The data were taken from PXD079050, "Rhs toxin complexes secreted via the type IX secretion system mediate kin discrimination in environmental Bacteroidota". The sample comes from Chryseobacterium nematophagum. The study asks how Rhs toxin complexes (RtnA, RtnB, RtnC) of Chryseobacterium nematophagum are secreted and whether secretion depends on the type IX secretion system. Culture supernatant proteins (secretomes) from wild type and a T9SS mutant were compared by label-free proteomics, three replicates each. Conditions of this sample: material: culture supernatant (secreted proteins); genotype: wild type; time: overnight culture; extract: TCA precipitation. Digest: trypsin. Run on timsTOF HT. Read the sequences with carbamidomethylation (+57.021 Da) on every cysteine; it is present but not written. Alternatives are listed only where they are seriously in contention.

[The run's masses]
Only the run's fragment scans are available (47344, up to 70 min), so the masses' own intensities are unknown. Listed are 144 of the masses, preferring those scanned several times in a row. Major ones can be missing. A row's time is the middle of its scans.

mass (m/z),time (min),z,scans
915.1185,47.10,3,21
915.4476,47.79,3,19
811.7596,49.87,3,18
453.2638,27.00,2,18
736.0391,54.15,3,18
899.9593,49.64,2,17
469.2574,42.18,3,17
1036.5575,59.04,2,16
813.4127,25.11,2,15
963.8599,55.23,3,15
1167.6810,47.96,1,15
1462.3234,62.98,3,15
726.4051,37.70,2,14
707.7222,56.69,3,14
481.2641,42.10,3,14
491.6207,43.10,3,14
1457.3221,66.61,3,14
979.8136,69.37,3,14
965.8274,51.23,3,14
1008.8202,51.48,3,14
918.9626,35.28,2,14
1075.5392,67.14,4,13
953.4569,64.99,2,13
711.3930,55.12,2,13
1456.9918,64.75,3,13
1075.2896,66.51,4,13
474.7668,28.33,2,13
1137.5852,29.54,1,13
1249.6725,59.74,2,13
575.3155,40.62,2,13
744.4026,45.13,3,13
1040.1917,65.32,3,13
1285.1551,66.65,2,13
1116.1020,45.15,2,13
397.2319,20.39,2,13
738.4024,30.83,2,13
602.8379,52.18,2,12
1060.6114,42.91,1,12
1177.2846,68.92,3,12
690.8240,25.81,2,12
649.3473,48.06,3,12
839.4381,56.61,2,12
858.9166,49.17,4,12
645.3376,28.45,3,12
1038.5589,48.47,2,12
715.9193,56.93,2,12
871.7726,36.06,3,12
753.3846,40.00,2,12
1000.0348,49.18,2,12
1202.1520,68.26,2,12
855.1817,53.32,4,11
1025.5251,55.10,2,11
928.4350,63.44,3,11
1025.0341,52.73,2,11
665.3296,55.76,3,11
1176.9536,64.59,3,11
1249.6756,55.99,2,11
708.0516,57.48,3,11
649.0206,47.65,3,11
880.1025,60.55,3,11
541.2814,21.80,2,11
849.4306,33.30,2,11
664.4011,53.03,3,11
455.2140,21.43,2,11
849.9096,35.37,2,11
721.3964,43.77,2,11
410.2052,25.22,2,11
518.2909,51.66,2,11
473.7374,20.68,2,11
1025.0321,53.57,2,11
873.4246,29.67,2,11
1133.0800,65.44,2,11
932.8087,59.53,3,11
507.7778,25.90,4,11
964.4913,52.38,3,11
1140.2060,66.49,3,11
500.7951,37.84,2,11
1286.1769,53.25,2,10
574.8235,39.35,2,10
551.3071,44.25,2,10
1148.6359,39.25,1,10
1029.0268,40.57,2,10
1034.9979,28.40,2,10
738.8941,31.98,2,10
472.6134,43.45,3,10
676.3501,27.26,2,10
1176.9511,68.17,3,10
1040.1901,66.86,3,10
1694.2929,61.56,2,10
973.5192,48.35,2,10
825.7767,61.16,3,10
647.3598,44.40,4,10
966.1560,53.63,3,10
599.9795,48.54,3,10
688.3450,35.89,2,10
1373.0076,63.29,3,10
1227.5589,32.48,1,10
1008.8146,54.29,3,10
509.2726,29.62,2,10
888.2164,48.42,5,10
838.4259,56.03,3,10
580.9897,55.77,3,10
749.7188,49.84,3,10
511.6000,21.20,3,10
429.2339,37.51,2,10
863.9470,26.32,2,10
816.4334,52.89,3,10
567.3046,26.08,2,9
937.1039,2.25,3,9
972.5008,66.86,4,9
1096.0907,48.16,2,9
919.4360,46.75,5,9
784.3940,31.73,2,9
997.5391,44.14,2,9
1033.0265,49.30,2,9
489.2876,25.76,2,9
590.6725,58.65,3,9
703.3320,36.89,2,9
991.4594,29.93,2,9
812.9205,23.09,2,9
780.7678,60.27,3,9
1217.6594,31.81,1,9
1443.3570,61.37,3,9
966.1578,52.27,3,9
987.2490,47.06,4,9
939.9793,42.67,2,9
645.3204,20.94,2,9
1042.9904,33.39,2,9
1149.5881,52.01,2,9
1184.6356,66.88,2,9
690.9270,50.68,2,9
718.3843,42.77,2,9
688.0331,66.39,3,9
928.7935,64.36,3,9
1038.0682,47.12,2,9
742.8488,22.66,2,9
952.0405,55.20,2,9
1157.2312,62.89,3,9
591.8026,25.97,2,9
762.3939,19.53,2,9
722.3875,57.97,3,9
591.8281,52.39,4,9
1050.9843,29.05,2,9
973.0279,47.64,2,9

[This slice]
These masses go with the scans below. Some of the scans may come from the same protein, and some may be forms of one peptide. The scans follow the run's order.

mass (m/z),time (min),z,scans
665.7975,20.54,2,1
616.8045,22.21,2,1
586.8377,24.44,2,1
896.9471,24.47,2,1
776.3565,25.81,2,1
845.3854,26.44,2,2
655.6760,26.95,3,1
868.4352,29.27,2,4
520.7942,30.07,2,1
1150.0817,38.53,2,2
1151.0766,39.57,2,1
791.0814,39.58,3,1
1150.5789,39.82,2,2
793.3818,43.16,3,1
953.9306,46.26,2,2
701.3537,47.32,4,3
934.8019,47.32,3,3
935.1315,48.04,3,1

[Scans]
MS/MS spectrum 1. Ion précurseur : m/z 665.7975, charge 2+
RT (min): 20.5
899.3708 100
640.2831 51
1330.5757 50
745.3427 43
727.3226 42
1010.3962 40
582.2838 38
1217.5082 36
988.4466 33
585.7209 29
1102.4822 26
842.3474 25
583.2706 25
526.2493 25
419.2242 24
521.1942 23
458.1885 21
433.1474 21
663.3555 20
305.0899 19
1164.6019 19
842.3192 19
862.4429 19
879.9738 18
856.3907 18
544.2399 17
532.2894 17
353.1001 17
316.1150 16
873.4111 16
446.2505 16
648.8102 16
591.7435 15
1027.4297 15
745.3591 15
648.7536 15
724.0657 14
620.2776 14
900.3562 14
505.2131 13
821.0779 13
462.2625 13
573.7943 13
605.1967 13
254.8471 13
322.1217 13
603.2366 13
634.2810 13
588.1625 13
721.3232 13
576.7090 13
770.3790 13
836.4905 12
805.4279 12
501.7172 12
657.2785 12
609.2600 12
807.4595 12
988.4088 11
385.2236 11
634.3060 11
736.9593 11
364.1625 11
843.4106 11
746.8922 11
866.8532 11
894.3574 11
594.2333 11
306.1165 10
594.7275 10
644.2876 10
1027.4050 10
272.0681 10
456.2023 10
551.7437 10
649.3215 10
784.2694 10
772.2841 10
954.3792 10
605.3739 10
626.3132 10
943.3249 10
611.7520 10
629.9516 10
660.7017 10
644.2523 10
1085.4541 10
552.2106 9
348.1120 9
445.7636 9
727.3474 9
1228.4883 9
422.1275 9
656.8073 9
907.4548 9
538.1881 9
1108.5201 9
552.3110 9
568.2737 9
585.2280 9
Top hit: IDNDQYYGQSK 0.99
From: Peptidylprolyl isomerase (D1632_14250, A0A3M7L9P6)
Assignments:
582.2838 y(5)
1217.5082 y(10)
988.4466 y(8)
1102.4822 y(9)
419.2242 y(4)
458.1885 b(4)
856.3907 y(7)-NH3
873.4111 y(7)
745.3591 y(6)
657.2785 p-NH3^2
609.2600 y(10)^2
894.3574 b(7)-H2O
551.7437 y(9)^2
1085.4541 y(9)-NH3
727.3474 y(6)-H2O

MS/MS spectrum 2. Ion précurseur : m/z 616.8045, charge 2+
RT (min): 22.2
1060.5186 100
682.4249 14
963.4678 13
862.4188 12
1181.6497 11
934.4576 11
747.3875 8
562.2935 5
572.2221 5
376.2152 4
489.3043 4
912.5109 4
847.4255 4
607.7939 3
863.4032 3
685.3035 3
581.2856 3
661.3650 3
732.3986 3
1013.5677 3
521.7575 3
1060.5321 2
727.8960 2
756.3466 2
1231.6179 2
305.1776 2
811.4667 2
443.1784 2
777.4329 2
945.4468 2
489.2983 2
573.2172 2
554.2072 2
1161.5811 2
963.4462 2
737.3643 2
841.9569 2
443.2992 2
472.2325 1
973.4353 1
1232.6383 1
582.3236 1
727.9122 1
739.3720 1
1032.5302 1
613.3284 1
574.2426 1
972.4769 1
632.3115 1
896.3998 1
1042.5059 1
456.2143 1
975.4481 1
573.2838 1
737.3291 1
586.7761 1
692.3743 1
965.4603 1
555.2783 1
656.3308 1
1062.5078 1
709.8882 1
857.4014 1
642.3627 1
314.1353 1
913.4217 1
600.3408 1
Top hit: ATPTDEEIATGK 0.99
From: Peptidylprolyl isomerase (D1632_14250, A0A3M7L9P6)
Assignments:
1060.5186 y(10)
963.4678 y(9)
862.4188 y(8)
747.3875 y(7)
572.2221 internal PTDEE
376.2152 y(4)
489.3043 y(5)
607.7939 p-H2O^2
685.3035 internal PTDEEI
581.2856 y(11)^2
521.7575 y(10)-H2O^2
305.1776 y(3)
443.1784 internal PTDE
945.4468 y(9)-H2O
1161.5811 y(11)
1042.5059 y(10)-H2O
857.4014 b(8)
314.1353 internal PTD
600.3408 y(6)-H2O

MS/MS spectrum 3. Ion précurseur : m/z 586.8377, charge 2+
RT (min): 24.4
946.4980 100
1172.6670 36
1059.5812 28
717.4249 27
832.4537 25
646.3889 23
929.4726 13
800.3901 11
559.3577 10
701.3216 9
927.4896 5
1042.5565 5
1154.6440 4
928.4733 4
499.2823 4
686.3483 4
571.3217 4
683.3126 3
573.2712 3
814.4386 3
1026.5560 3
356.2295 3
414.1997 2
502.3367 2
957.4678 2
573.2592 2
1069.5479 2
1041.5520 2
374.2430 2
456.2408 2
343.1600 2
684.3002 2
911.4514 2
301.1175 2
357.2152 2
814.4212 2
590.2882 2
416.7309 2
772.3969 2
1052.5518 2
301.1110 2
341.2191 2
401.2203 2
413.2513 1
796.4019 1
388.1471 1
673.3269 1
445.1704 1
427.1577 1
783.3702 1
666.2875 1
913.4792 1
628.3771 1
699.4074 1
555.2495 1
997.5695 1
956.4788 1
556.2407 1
Top hit: no reliable match

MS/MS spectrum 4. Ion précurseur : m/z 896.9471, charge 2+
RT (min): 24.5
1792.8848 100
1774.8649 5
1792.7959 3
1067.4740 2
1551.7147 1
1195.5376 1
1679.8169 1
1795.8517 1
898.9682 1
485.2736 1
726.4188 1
Top hit: IKQDIQGGESFESQAR 0.90
From: Peptidylprolyl isomerase (D1632_14250, A0A3M7L9P6)
Assignments:
1792.8848 p
1067.4740 y(10)
1551.7147 y(14)
1195.5376 y(11)
1679.8169 y(15)
485.2736 b(4)
726.4188 b(6)

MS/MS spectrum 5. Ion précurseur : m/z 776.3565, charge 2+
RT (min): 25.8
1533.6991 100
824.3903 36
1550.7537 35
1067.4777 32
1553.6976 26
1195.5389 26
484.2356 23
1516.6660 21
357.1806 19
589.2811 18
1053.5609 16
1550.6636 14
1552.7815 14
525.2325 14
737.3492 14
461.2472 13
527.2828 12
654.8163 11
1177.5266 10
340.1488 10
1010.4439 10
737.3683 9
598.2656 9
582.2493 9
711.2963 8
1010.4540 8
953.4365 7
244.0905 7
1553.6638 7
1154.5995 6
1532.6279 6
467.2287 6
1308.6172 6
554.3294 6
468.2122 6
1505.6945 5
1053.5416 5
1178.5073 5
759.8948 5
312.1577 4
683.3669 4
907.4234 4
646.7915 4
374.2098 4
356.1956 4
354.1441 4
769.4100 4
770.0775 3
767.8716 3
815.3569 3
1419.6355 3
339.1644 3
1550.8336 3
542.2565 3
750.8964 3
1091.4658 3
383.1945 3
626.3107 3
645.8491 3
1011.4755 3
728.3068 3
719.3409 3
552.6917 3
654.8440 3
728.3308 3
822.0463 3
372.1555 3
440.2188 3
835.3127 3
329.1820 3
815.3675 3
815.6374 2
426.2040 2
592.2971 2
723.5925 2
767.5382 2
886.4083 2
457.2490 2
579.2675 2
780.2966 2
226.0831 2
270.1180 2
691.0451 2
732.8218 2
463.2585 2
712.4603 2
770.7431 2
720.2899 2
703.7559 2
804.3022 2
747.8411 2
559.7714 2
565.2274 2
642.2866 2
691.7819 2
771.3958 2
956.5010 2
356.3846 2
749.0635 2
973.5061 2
Relative to scan 4, the neutral mass is about 241.18 Da lighter. The peaks in common include scan 4's y(10) and y(11). Shifted by that mass: scan 4's b(4) to 244.0905 (b(2) here).
Top hit: QDIQGGESFESQAR 0.99
From: Peptidylprolyl isomerase (D1632_14250, A0A3M7L9P6)
Assignments:
824.3903 y(7)
1067.4777 y(10)
1195.5389 y(11)
357.1806 b(3)
525.2325 b(5)-NH3
737.3492 y(6)
461.2472 y(4)
654.8163 y(12)^2
1177.5266 y(11)-H2O
340.1488 b(3)-NH3
598.2656 y(11)^2
582.2493 b(6)-NH3
711.2963 b(7)-NH3
1010.4540 y(9)
953.4365 y(8)
244.0905 b(2)
467.2287 b(4)-H2O
1308.6172 y(12)
468.2122 b(4)-NH3
1178.5073 b(11)
374.2098 y(3)
356.1956 internal IQGG
815.3569 b(8)
339.1644 b(3)-H2O
542.2565 b(5)
1091.4658 b(10)
719.3409 y(6)-H2O
728.3308 b(7)
329.1820 a(3)
226.0831 b(2)-H2O

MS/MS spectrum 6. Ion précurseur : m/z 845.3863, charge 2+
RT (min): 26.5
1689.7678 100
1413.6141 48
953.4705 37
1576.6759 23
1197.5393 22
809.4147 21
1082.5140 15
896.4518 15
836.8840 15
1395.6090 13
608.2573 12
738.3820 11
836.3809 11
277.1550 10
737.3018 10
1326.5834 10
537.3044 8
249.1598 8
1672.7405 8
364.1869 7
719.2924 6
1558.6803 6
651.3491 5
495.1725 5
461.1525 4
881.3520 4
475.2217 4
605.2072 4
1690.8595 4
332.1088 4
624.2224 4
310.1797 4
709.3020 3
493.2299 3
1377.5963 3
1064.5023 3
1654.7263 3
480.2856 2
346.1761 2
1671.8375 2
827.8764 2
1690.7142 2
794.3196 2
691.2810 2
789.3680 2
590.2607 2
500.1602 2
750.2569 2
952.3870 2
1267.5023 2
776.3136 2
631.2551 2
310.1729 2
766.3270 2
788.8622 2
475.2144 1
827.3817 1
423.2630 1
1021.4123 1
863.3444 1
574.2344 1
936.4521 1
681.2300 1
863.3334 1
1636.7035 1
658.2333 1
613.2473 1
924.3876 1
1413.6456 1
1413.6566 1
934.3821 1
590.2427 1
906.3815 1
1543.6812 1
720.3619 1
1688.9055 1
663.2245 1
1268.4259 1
Top hit: IYSEDEGSASNGGLYK 0.99
From: Peptidylprolyl isomerase (D1632_14250, A0A3M7L9P6)
Assignments:
1689.7678 p
1413.6141 y(14)
953.4705 y(10)
1576.6759 y(15)
1197.5393 y(12)
809.4147 y(8)
1082.5140 y(11)
896.4518 y(9)
836.8840 p-H2O^2 M+1
1395.6090 y(14)-H2O
608.2573 b(5)
738.3820 y(7)
836.3809 p-H2O^2
277.1550 b(2)
737.3018 b(6)
1326.5834 y(13)
537.3044 y(5)
249.1598 a(2)
364.1869 b(3)
719.2924 b(6)-H2O
1558.6803 y(15)-H2O
651.3491 y(6)
495.1725 internal YSED
461.1525 internal SEDE
881.3520 b(8)
475.2217 b(4)-H2O
332.1088 internal SED
709.3020 a(6)
493.2299 b(4)
1064.5023 y(11)-H2O
480.2856 y(4)
346.1761 b(3)-H2O
794.3196 b(7)
590.2607 y(12)-H2O^2
952.3870 b(9)
1267.5023 b(13)
776.3136 b(7)-H2O
310.1729 y(2)
766.3270 a(7)
423.2630 y(3)
1021.4123 b(10)-H2O
863.3444 b(8)-H2O
936.4521 y(10)-NH3
934.3821 b(9)-H2O
590.2427 b(5)-H2O
720.3619 y(7)-H2O

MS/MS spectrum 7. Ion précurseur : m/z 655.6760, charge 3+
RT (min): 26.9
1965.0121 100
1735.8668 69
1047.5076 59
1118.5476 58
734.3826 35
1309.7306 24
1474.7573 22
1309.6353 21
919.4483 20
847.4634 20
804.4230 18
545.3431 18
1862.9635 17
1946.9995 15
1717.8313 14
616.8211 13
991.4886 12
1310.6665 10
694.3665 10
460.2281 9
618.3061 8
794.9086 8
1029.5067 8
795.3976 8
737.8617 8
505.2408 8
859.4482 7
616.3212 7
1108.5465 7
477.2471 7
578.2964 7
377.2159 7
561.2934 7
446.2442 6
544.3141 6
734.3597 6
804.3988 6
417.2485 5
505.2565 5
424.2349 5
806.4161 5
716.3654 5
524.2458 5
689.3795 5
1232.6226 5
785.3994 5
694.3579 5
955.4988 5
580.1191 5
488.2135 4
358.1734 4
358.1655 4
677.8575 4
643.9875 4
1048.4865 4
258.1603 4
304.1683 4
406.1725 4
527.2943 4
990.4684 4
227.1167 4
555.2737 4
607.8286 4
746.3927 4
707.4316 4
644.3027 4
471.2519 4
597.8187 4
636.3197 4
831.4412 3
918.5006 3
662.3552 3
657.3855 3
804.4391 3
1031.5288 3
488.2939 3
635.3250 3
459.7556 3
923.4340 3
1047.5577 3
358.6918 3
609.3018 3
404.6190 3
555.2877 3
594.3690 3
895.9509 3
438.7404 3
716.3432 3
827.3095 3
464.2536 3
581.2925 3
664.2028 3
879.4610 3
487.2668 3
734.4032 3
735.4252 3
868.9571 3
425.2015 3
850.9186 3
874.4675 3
Top hit: TKFNSGVIAGADGSDKIER 0.99
From: Peptidylprolyl isomerase (D1632_14250, A0A3M7L9P6)
Assignments:
1965.0121 p
1735.8668 y(17)
1047.5076 y(10)
1118.5476 y(11)
734.3826 b(7)
1474.7573 y(15)
919.4483 y(8)
847.4634 b(8)
804.4230 y(7)
545.3431 y(4)
1717.8313 y(17)-H2O
694.3665 y(14)^2
460.2281 y(8)^2
794.9086 y(16)^2
1029.5067 y(10)-H2O
616.3212 y(12)^2
477.2471 internal KFNS
578.2964 b(5)
377.2159 b(3)
417.2485 y(3)
424.2349 b(8)^2
716.3654 b(7)-H2O
358.1734 internal NSGV
406.1725 internal FNSG
990.4684 y(9)
831.4412 b(17)^2
918.5006 b(9)
635.3250 b(6)
459.7556 b(9)^2
358.6918 b(7)-H2O^2
895.9509 b(18)^2
581.2925 b(12)^2

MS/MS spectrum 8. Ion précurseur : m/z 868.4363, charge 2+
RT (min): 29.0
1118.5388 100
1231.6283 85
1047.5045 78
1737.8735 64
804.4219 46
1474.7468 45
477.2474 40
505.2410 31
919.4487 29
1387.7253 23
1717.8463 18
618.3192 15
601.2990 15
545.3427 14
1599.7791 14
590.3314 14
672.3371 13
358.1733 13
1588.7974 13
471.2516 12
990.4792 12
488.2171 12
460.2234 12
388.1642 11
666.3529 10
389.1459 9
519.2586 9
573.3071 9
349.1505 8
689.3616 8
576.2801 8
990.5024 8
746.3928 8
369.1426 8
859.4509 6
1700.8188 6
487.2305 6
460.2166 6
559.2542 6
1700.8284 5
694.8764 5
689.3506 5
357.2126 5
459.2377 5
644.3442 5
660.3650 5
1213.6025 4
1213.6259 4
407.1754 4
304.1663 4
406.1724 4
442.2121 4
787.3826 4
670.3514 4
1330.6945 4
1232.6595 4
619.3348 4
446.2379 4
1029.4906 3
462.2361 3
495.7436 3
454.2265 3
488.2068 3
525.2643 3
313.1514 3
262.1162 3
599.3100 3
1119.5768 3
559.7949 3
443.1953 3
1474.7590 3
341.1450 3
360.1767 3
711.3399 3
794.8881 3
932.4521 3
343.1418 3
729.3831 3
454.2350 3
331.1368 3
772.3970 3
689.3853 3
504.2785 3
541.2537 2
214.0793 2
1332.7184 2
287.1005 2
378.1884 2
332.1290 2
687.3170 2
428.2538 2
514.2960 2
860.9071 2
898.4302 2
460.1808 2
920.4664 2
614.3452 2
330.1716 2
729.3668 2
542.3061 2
Relative to scan 7, this peptide measures about 229.15 Da lighter. Recurring here: scan 7's y(4), y(7), y(8), y(8)^2, y(9), y(10), y(11) and y(15). Moved by the same mass: scan 7's b(5) to 349.1505 (b(3) here), b(6) to 406.1724 (b(4) here), b(7) to 505.2410 (b(5) here), b(8) to 618.3192 (b(6) here), b(9) to 689.3616 (b(7) here).
Top hit: FNSGVIAGADGSDKIER 0.99
From: Peptidylprolyl isomerase (D1632_14250, A0A3M7L9P6)
Assignments:
1118.5388 y(11)
1231.6283 y(12)
1047.5045 y(10)
804.4219 y(7)
1474.7468 y(15)
477.2474 a(5)
505.2410 b(5)
919.4487 y(8)
1387.7253 y(14)
618.3192 b(6)
601.2990 b(6)-NH3
545.3427 y(4)
590.3314 a(6)
672.3371 b(7)-NH3
358.1733 internal NSGV
1588.7974 y(16)
990.4792 y(9)
488.2171 b(5)-NH3
460.2234 y(8)^2
388.1642 b(4)-H2O
389.1459 b(4)-NH3
349.1505 b(3)
689.3616 b(7)
746.3928 b(8)
487.2305 b(5)-H2O
357.2126 internal DKI
660.3650 y(5)
1213.6259 y(12)-H2O
304.1663 y(2)
406.1724 b(4)
787.3826 y(7)-NH3
1330.6945 y(13)
1029.4906 y(10)-H2O
495.7436 y(9)^2
262.1162 b(2)
794.8881 y(16)^2
932.4521 b(10)
729.3831 y(6)-H2O
331.1368 b(3)-H2O
332.1290 b(3)-NH3
729.3668 b(8)-NH3

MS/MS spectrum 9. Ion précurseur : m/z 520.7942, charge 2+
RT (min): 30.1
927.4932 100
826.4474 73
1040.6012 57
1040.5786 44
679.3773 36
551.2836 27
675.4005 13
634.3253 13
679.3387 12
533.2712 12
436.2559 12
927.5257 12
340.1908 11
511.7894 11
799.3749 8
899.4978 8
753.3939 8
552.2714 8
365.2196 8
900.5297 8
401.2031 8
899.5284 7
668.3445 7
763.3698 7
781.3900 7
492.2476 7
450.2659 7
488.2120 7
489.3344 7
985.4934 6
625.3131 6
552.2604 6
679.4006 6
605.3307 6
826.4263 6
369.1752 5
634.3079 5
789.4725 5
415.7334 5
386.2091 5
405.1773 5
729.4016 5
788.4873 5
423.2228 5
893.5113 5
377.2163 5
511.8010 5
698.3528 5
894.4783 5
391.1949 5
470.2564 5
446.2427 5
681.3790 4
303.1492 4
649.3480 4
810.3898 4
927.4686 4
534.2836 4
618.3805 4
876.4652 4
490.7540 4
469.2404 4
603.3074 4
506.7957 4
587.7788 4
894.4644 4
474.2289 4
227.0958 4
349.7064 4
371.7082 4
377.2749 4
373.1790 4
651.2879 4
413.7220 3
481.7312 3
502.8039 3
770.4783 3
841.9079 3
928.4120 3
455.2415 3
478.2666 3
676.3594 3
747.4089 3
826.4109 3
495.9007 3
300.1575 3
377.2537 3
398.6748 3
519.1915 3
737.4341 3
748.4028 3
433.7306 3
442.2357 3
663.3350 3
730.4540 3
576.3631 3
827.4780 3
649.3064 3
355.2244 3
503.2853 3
Top hit: ITFKDAAFK 0.99
From: Peptidylprolyl isomerase (D1632_14250, A0A3M7L9P6)
Assignments:
927.4932 y(8)
826.4474 y(7)
1040.5786 p
679.3773 y(6)
551.2836 y(5)
533.2712 y(5)-H2O
436.2559 y(4)
340.1908 y(6)^2
511.7894 p-H2O^2
365.2196 y(3)
492.2476 internal TFKD
605.3307 b(5)
405.1773 internal DAAF
729.4016 b(7)-H2O
377.2163 internal TFK
894.4783 b(8)
391.1949 internal FKD
876.4652 b(8)-H2O
413.7220 y(7)^2
455.2415 y(8)-H2O^2
676.3594 b(6)
747.4089 b(7)

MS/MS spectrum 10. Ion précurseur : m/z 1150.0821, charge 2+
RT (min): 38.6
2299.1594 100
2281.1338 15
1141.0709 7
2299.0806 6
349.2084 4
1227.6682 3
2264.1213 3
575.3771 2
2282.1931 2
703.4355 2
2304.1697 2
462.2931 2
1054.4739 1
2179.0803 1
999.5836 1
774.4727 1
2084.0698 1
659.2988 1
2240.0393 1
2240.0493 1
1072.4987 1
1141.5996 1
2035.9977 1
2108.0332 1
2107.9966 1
Top hit: TNTINDENGINNGPAAQLITTK 0.90
From: Thiol-activated cytolysin (D1632_04095, A0A3M7LHV7)
Assignments:
2299.1594 p
1141.0709 p-H2O^2
349.2084 y(3)
1227.6682 y(12)
575.3771 y(5)
703.4355 y(6)
462.2931 y(4)
1054.4739 b(10)-H2O
999.5836 y(10)
774.4727 y(7)
2084.0698 y(20)
659.2988 b(6)
1072.4987 b(10)

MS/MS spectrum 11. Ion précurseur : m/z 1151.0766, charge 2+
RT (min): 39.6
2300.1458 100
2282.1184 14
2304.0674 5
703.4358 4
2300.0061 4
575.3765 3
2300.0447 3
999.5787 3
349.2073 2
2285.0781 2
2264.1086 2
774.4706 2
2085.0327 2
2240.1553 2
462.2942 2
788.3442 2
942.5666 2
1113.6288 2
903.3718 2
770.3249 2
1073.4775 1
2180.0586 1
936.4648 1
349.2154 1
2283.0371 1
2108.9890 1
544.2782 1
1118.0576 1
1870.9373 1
Compared with scan 10, this peptide measures about 1.99 Da heavier. Recurring here: that scan's y(3), y(4), y(5), y(6), y(7) and y(10).
Top hit: TNTINDEN(deam)GIN(deam)NGPAAQLITTK 0.80; or TNTINDEN(deam)GINN(deam)GPAAQLITTK 0.15
Same sequence; the site is what is uncertain.
From: Thiol-activated cytolysin (D1632_04095, A0A3M7LHV7)
Assignments under the best match:
703.4358 y(6)
575.3765 y(5)
999.5787 y(10)
349.2073 y(3)
774.4706 y(7)
462.2942 y(4)
788.3442 b(7)
942.5666 y(9)
1113.6288 y(11)
903.3718 b(8)
770.3249 b(7)-H2O
1073.4775 b(10)
936.4648 y(18)^2
544.2782 b(5)

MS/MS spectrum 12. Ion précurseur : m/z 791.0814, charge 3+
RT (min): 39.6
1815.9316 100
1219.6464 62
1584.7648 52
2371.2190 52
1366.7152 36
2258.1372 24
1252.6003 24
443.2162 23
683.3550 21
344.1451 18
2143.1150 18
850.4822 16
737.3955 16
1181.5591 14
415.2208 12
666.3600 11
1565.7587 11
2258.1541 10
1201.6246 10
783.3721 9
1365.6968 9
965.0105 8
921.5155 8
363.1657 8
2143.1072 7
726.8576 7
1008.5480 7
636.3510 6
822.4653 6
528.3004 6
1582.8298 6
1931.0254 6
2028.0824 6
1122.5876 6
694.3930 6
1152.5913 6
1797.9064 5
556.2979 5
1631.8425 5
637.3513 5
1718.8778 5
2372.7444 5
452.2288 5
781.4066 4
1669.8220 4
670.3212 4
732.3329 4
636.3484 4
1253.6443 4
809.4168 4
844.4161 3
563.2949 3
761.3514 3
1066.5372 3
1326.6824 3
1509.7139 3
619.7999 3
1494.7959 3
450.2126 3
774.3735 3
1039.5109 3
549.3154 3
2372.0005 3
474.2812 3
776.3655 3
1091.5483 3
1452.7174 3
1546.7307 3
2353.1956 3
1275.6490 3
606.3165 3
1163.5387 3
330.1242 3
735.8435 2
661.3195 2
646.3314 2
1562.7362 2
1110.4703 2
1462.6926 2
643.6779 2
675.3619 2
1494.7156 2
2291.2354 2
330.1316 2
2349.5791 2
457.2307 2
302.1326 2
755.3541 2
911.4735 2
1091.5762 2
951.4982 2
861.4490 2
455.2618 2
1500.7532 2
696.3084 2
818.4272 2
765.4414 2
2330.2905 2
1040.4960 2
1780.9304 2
Top hit: IDDVIPSHQITLETDYDRIK 0.99
From: Peptidylprolyl isomerase (D1632_14250, A0A3M7L9P6)
Assignments:
1815.9316 y(15)
1219.6464 b(11)
2371.2190 p
1366.7152 y(11)
2258.1372 y(19)
443.2162 b(4)
344.1451 b(3)
415.2208 a(4)
1201.6246 b(11)-H2O
965.0105 y(16)^2
2143.1072 y(18)
528.3004 a(5)
2028.0824 y(17)
694.3930 y(5)
1152.5913 y(9)
1797.9064 y(15)-H2O
556.2979 b(5)
1631.8425 y(13)
1718.8778 y(14)
1253.6443 y(10)
809.4168 y(6)
563.2949 internal PSHQI
1494.7959 y(12)
450.2126 internal PSHQ
1039.5109 y(8)
675.3619 y(11)-NH3^2
330.1316 internal DDV
Probable second peptide in the scan: SQFPNSAIATINYR, 2+, precursor 791.41. Ions: b(3) 363.1657, y(3) 452.2288, y(5) 666.3600, b(7) 732.3329, y(6) 737.3955, y(7) 850.4822, y(8) 921.5155, y(9) 1008.5480, y(10) 1122.5876

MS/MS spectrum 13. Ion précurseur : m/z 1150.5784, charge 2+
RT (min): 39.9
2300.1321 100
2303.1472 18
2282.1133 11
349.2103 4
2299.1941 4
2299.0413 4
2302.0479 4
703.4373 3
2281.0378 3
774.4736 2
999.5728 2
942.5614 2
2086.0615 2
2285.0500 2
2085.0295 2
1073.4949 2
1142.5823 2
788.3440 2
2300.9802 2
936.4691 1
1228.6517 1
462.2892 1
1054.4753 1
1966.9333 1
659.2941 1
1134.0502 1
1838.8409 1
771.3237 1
Against scan 10, this peptide measures about 0.99 Da heavier. Recurring here: scan 10's b(6), y(3), y(4), y(6), y(7) and y(10). Shifted by that mass: that scan's y(12) to 1228.6517, y(20) to 2085.0295.
Top hit: TNTINDENGINN(deam)GPAAQLITTK 0.75; or TNTINDENGIN(deam)NGPAAQLITTK 0.10
Same sequence; the site is what is uncertain.
From: Thiol-activated cytolysin (D1632_04095, A0A3M7LHV7)
Assignments under the best match:
2300.1321 p
349.2103 y(3)
703.4373 y(6)
774.4736 y(7)
999.5728 y(10)
942.5614 y(9)
2085.0295 y(20)
788.3440 b(7)
1228.6517 y(12)
462.2892 y(4)
1054.4753 b(10)-H2O
1966.9333 y(19)-NH3
659.2941 b(6)
1838.8409 b(18)
771.3237 b(7)-NH3

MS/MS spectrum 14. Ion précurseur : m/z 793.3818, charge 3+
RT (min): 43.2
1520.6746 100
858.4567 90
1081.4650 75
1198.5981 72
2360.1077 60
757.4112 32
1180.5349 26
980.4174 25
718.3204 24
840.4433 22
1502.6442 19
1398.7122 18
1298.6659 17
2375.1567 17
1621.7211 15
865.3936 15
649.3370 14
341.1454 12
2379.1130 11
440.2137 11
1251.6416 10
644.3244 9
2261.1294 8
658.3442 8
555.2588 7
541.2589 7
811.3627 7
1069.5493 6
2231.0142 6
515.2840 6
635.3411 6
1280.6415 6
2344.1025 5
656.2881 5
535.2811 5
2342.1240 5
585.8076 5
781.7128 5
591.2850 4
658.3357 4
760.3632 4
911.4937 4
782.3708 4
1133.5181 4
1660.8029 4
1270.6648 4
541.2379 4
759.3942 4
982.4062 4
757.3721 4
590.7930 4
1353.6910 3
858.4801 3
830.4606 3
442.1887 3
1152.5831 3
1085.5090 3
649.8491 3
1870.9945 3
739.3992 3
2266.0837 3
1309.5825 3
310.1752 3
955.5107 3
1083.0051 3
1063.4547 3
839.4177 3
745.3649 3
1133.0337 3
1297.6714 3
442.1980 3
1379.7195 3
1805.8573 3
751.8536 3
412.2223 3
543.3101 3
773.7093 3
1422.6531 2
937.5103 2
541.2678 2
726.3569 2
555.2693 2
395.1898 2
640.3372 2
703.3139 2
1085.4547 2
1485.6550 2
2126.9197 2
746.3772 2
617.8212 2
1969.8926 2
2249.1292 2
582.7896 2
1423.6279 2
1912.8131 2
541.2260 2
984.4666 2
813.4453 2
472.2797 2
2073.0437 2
Top hit: ITEKADVTPNEVTDFYNMYK 0.99
From: Peptidylprolyl isomerase (D1632_14250, A0A3M7L9P6)
Assignments:
1520.6746 y(12)
858.4567 b(8)
1081.4650 y(8)
1198.5981 b(11)
757.4112 b(7)
1180.5349 y(9)
980.4174 y(7)
718.3204 y(5)
840.4433 b(8)-H2O
1398.7122 b(13)
1621.7211 y(13)
865.3936 y(6)
649.3370 b(12)^2
341.1454 internal PNE
440.2137 internal PNEV
658.3442 b(6)
555.2588 y(4)
541.2589 internal PNEVT
811.3627 y(13)^2
1069.5493 b(10)
1280.6415 b(12)-NH3
656.2881 internal PNEVTD
535.2811 b(10)^2
591.2850 b(11)-NH3^2
1660.8029 b(15)
541.2379 y(8)^2
757.3721 b(14)^2
590.7930 b(11)-H2O^2
830.4606 a(8)
739.3992 b(7)-H2O
1309.5825 y(10)
310.1752 y(2)
955.5107 b(9)
1063.4547 y(8)-H2O
1133.0337 y(19)^2
1297.6714 b(12)
1805.8573 b(16)-H2O
412.2223 internal VTPN
543.3101 b(5)
937.5103 b(9)-H2O
640.3372 b(6)-H2O
703.3139 y(11)-H2O^2
1423.6279 y(11)
472.2797 b(4)

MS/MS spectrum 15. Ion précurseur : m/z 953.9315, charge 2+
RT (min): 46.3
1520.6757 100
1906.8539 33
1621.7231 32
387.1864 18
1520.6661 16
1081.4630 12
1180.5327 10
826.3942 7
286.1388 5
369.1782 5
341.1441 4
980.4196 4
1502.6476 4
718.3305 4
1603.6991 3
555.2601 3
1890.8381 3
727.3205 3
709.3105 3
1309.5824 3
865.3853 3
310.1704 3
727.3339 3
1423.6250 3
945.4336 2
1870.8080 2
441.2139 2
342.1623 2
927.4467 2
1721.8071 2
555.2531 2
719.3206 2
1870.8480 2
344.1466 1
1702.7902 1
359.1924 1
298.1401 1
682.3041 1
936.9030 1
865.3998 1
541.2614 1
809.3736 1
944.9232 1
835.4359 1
Against scan 14, the neutral mass is about 471.28 Da lighter. Shared peaks include scan 14's y(6), y(7), y(8), y(9), y(10), y(11), y(12) and y(13). Moved by the same mass: scan 14's b(7) to 286.1388 (b(3) here), b(8) to 387.1864 (b(4) here), b(11) to 727.3205 (b(7) here), b(12) to 826.3942 (b(8) here), b(13) to 927.4467 (b(9) here).
Top hit: ADVTPNEVTDFYNMYK 0.99
From: Peptidylprolyl isomerase (D1632_14250, A0A3M7L9P6)
Assignments:
1520.6757 y(12)
1906.8539 p
1621.7231 y(13)
387.1864 b(4)
1081.4630 y(8)
1180.5327 y(9)
826.3942 b(8)
286.1388 b(3)
369.1782 b(4)-H2O
341.1441 internal PNE
980.4196 y(7)
1502.6476 y(12)-H2O
718.3305 y(5)
1603.6991 y(13)-H2O
555.2601 y(4)
727.3205 b(7)
709.3105 b(7)-H2O
1309.5824 y(10)
865.3853 y(6)
310.1704 y(2)
1423.6250 y(11)
945.4336 p-NH3^2
441.2139 y(3)
927.4467 b(9)
1702.7902 y(14)-H2O
359.1924 a(4)
541.2614 internal PNEVT
809.3736 b(8)-NH3
944.9232 p-H2O^2

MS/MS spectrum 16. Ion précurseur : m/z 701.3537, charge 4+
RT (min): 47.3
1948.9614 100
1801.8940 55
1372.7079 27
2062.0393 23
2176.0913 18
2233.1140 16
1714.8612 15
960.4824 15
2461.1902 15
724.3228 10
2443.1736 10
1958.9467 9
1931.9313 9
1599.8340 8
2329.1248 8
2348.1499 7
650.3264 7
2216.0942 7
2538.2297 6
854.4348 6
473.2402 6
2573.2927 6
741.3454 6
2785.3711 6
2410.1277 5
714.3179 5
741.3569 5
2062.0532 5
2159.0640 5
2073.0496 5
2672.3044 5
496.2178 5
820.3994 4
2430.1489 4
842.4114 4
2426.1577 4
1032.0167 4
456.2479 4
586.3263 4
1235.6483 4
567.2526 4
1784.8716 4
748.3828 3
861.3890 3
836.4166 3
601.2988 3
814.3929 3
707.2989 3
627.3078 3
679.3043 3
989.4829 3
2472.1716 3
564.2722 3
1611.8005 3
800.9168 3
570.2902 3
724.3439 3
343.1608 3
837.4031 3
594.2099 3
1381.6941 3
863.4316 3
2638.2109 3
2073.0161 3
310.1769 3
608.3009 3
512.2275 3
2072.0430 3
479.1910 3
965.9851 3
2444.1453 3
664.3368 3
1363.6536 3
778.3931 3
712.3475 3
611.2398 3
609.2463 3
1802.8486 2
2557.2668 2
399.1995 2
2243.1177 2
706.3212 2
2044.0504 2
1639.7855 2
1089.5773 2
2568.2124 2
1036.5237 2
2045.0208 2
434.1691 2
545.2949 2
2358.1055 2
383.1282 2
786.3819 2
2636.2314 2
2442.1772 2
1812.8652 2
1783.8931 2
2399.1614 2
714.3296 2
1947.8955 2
Top hit: IDLNNGNIFSDNIHFKPNYIYYK 0.99
From: Thiol-activated cytolysin (D1632_04095, A0A3M7LHV7)
Assignments:
1948.9614 y(15)
1801.8940 y(14)
1372.7079 y(10)
2062.0393 y(16)
2176.0913 y(17)
2233.1140 y(18)
1714.8612 y(13)
960.4824 y(7)
2461.1902 y(20)
724.3228 b(7)-NH3
2443.1736 y(20)-H2O
1931.9313 y(15)-NH3
1599.8340 y(12)
2329.1248 y(19)-H2O
650.3264 y(15)^3
2216.0942 y(18)-NH3
854.4348 b(8)
473.2402 y(3)
741.3569 b(7)
2159.0640 y(17)-NH3
2672.3044 y(22)-NH3
456.2479 b(4)
586.3263 y(4)
1235.6483 y(9)
1784.8716 y(14)-NH3
601.2988 y(14)^3
627.3078 b(6)
570.2902 b(5)
343.1608 internal DLN
863.4316 y(6)
310.1769 y(2)
965.9851 y(15)-H2O^2
2557.2668 y(21)-NH3
399.1995 internal LNNG
2044.0504 y(16)-H2O
2045.0208 y(16)-NH3
1783.8931 y(14)-H2O

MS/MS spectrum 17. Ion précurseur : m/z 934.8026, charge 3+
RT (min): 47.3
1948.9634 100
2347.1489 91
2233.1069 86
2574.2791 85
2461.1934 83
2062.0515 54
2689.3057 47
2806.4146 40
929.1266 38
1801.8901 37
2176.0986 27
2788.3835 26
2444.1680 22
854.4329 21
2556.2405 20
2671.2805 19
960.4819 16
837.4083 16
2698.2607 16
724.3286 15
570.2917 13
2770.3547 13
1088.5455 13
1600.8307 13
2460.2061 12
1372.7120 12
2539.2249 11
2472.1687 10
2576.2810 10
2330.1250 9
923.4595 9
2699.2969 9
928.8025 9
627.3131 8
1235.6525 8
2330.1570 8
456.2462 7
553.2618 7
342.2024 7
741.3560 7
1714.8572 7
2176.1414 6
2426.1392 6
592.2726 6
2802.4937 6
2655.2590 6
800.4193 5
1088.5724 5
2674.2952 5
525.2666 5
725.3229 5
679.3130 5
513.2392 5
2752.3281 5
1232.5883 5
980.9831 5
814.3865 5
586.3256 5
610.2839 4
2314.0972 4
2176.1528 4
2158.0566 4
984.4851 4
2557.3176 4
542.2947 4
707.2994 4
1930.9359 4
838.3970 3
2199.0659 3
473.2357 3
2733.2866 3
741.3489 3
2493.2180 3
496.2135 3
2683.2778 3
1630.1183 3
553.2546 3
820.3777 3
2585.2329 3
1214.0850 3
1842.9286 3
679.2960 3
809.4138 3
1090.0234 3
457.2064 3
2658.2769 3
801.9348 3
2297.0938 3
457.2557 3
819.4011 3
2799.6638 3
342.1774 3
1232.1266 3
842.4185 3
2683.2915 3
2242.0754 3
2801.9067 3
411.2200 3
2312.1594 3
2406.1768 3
The same neutral mass as scan 16, in a different charge state and at about the same time. Recurring here: that scan's y(10), y(13), y(14), y(15), y(16), y(17), y(18) and y(20).
Top hit: IDLNNGNIFSDNIHFKPNYIYYK 0.99
From: Thiol-activated cytolysin (D1632_04095, A0A3M7LHV7)
Assignments:
1948.9634 y(15)
2347.1489 y(19)
2233.1069 y(18)
2574.2791 y(21)
2461.1934 y(20)
2062.0515 y(16)
2689.3057 y(22)
929.1266 p-NH3^3
1801.8901 y(14)
2176.0986 y(17)
2444.1680 y(20)-NH3
854.4329 b(8)
2556.2405 y(21)-H2O
2671.2805 y(22)-H2O
960.4819 y(7)
837.4083 b(8)-NH3
724.3286 b(7)-NH3
570.2917 b(5)
1088.5455 b(10)
1372.7120 y(10)
2330.1250 y(19)-NH3
928.8025 p-H2O^3
627.3131 b(6)
1235.6525 y(9)
2330.1570 b(20)
456.2462 b(4)
553.2618 b(5)-NH3
342.2024 b(3)
741.3560 b(7)
1714.8572 y(13)
800.4193 y(12)^2
1088.5724 y(8)
586.3256 y(4)
610.2839 b(6)-NH3
2158.0566 y(17)-H2O
984.4851 b(9)-NH3
542.2947 a(5)
1930.9359 y(15)-H2O
2199.0659 b(19)-H2O
473.2357 y(3)
2493.2180 b(21)
1842.9286 b(16)
457.2064 internal DLNN
342.1774 internal LNN
2312.1594 b(20)-H2O

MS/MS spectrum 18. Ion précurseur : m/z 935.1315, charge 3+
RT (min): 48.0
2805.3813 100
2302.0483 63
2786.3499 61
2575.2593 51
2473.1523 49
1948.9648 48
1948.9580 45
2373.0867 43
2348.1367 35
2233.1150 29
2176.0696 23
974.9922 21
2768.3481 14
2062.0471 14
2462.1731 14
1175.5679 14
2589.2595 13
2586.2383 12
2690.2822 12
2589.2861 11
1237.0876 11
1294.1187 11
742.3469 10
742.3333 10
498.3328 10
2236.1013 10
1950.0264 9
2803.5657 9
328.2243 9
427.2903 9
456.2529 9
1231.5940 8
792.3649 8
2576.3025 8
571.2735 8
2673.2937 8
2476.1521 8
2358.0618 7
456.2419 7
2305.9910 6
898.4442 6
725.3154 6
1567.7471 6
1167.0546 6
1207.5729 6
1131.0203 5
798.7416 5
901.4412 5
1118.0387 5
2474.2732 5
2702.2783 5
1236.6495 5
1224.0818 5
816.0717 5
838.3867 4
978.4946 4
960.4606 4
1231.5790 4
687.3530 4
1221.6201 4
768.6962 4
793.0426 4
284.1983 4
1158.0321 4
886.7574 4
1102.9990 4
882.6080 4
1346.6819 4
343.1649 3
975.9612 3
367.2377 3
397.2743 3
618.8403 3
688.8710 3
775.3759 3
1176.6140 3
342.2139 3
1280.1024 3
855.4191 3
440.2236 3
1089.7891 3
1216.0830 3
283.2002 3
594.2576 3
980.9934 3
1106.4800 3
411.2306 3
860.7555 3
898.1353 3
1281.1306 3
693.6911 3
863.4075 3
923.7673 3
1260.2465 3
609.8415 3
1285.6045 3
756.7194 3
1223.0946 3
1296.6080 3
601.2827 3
Compared with scan 17, the neutral mass is about 0.99 Da heavier. The peaks in common include scan 17's b(4), y(15), y(16), y(17) and y(18). Shifted by that mass: that scan's b(5) to 571.2735, b(7) to 742.3333, b(8) to 855.4191, y(19) to 2348.1367, y(20) to 2462.1731.
Top hit: IDLNN(deam)GNIFSDNIHFKPNYIYYK 0.90
From: Thiol-activated cytolysin (D1632_04095, A0A3M7LHV7)
Assignments:
2575.2593 y(21)
1948.9580 y(15)
2348.1367 y(19)
2233.1150 y(18)
2176.0696 y(17)
974.9922 y(15)^2
2062.0471 y(16)
2462.1731 y(20)
2690.2822 y(22)
742.3333 b(7)
1231.5940 y(20)^2
571.2735 b(5)
2673.2937 y(22)-NH3
2476.1521 b(21)-H2O
456.2419 b(4)
725.3154 b(7)-NH3
901.4412 y(14)^2
838.3867 b(8)-NH3
855.4191 b(8)
1223.0946 y(20)-NH3^2

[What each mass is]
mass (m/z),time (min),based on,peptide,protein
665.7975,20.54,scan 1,IDNDQYYGQSK,Peptidylprolyl isomerase (A0A3M7L9P6)
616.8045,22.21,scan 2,ATPTDEEIATGK,Peptidylprolyl isomerase (A0A3M7L9P6)
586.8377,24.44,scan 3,unassigned,-
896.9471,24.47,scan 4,IKQDIQGGESFESQAR,Peptidylprolyl isomerase (A0A3M7L9P6)
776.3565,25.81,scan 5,QDIQGGESFESQAR,Peptidylprolyl isomerase (A0A3M7L9P6)
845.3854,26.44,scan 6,IYSEDEGSASNGGLYK,Peptidylprolyl isomerase (A0A3M7L9P6)
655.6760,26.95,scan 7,TKFNSGVIAGADGSDKIER,Peptidylprolyl isomerase (A0A3M7L9P6)
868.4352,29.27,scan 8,FNSGVIAGADGSDKIER,Peptidylprolyl isomerase (A0A3M7L9P6)
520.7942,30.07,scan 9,ITFKDAAFK,Peptidylprolyl isomerase (A0A3M7L9P6)
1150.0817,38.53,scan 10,TNTINDENGINNGPAAQLITTK,Thiol-activated cytolysin (A0A3M7LHV7)
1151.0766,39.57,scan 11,TNTINDEN(deam)GIN(deam)NGPAAQLITTK (site uncertain),Thiol-activated cytolysin (A0A3M7LHV7)
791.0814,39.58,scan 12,IDDVIPSHQITLETDYDRIK,Peptidylprolyl isomerase (A0A3M7L9P6)
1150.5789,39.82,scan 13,TNTINDENGINN(deam)GPAAQLITTK (site uncertain),Thiol-activated cytolysin (A0A3M7LHV7)
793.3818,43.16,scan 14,ITEKADVTPNEVTDFYNMYK,Peptidylprolyl isomerase (A0A3M7L9P6)
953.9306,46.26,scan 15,ADVTPNEVTDFYNMYK,Peptidylprolyl isomerase (A0A3M7L9P6)
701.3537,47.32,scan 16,IDLNNGNIFSDNIHFKPNYIYYK,Thiol-activated cytolysin (A0A3M7LHV7)
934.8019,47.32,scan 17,IDLNNGNIFSDNIHFKPNYIYYK,Thiol-activated cytolysin (A0A3M7LHV7)
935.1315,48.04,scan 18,IDLNN(deam)GNIFSDNIHFKPNYIYYK,Thiol-activated cytolysin (A0A3M7LHV7)

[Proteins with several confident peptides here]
- Scans 1, 2, 4, 5, 6, 7, 8, 9, 12, 14 and 15: 11 peptides of Peptidylprolyl isomerase (D1632_14250, A0A3M7L9P6). These scans cover residues 137-147, 151-170, 206-237, 292-303, 318-326, 333-351 and 389-408 of its 455 residues.
- Scans 10, 11, 13, 16, 17 and 18: 2 peptides of Thiol-activated cytolysin (D1632_04095, A0A3M7LHV7). These scans cover residues 449-471 and 493-514 of its 528 residues.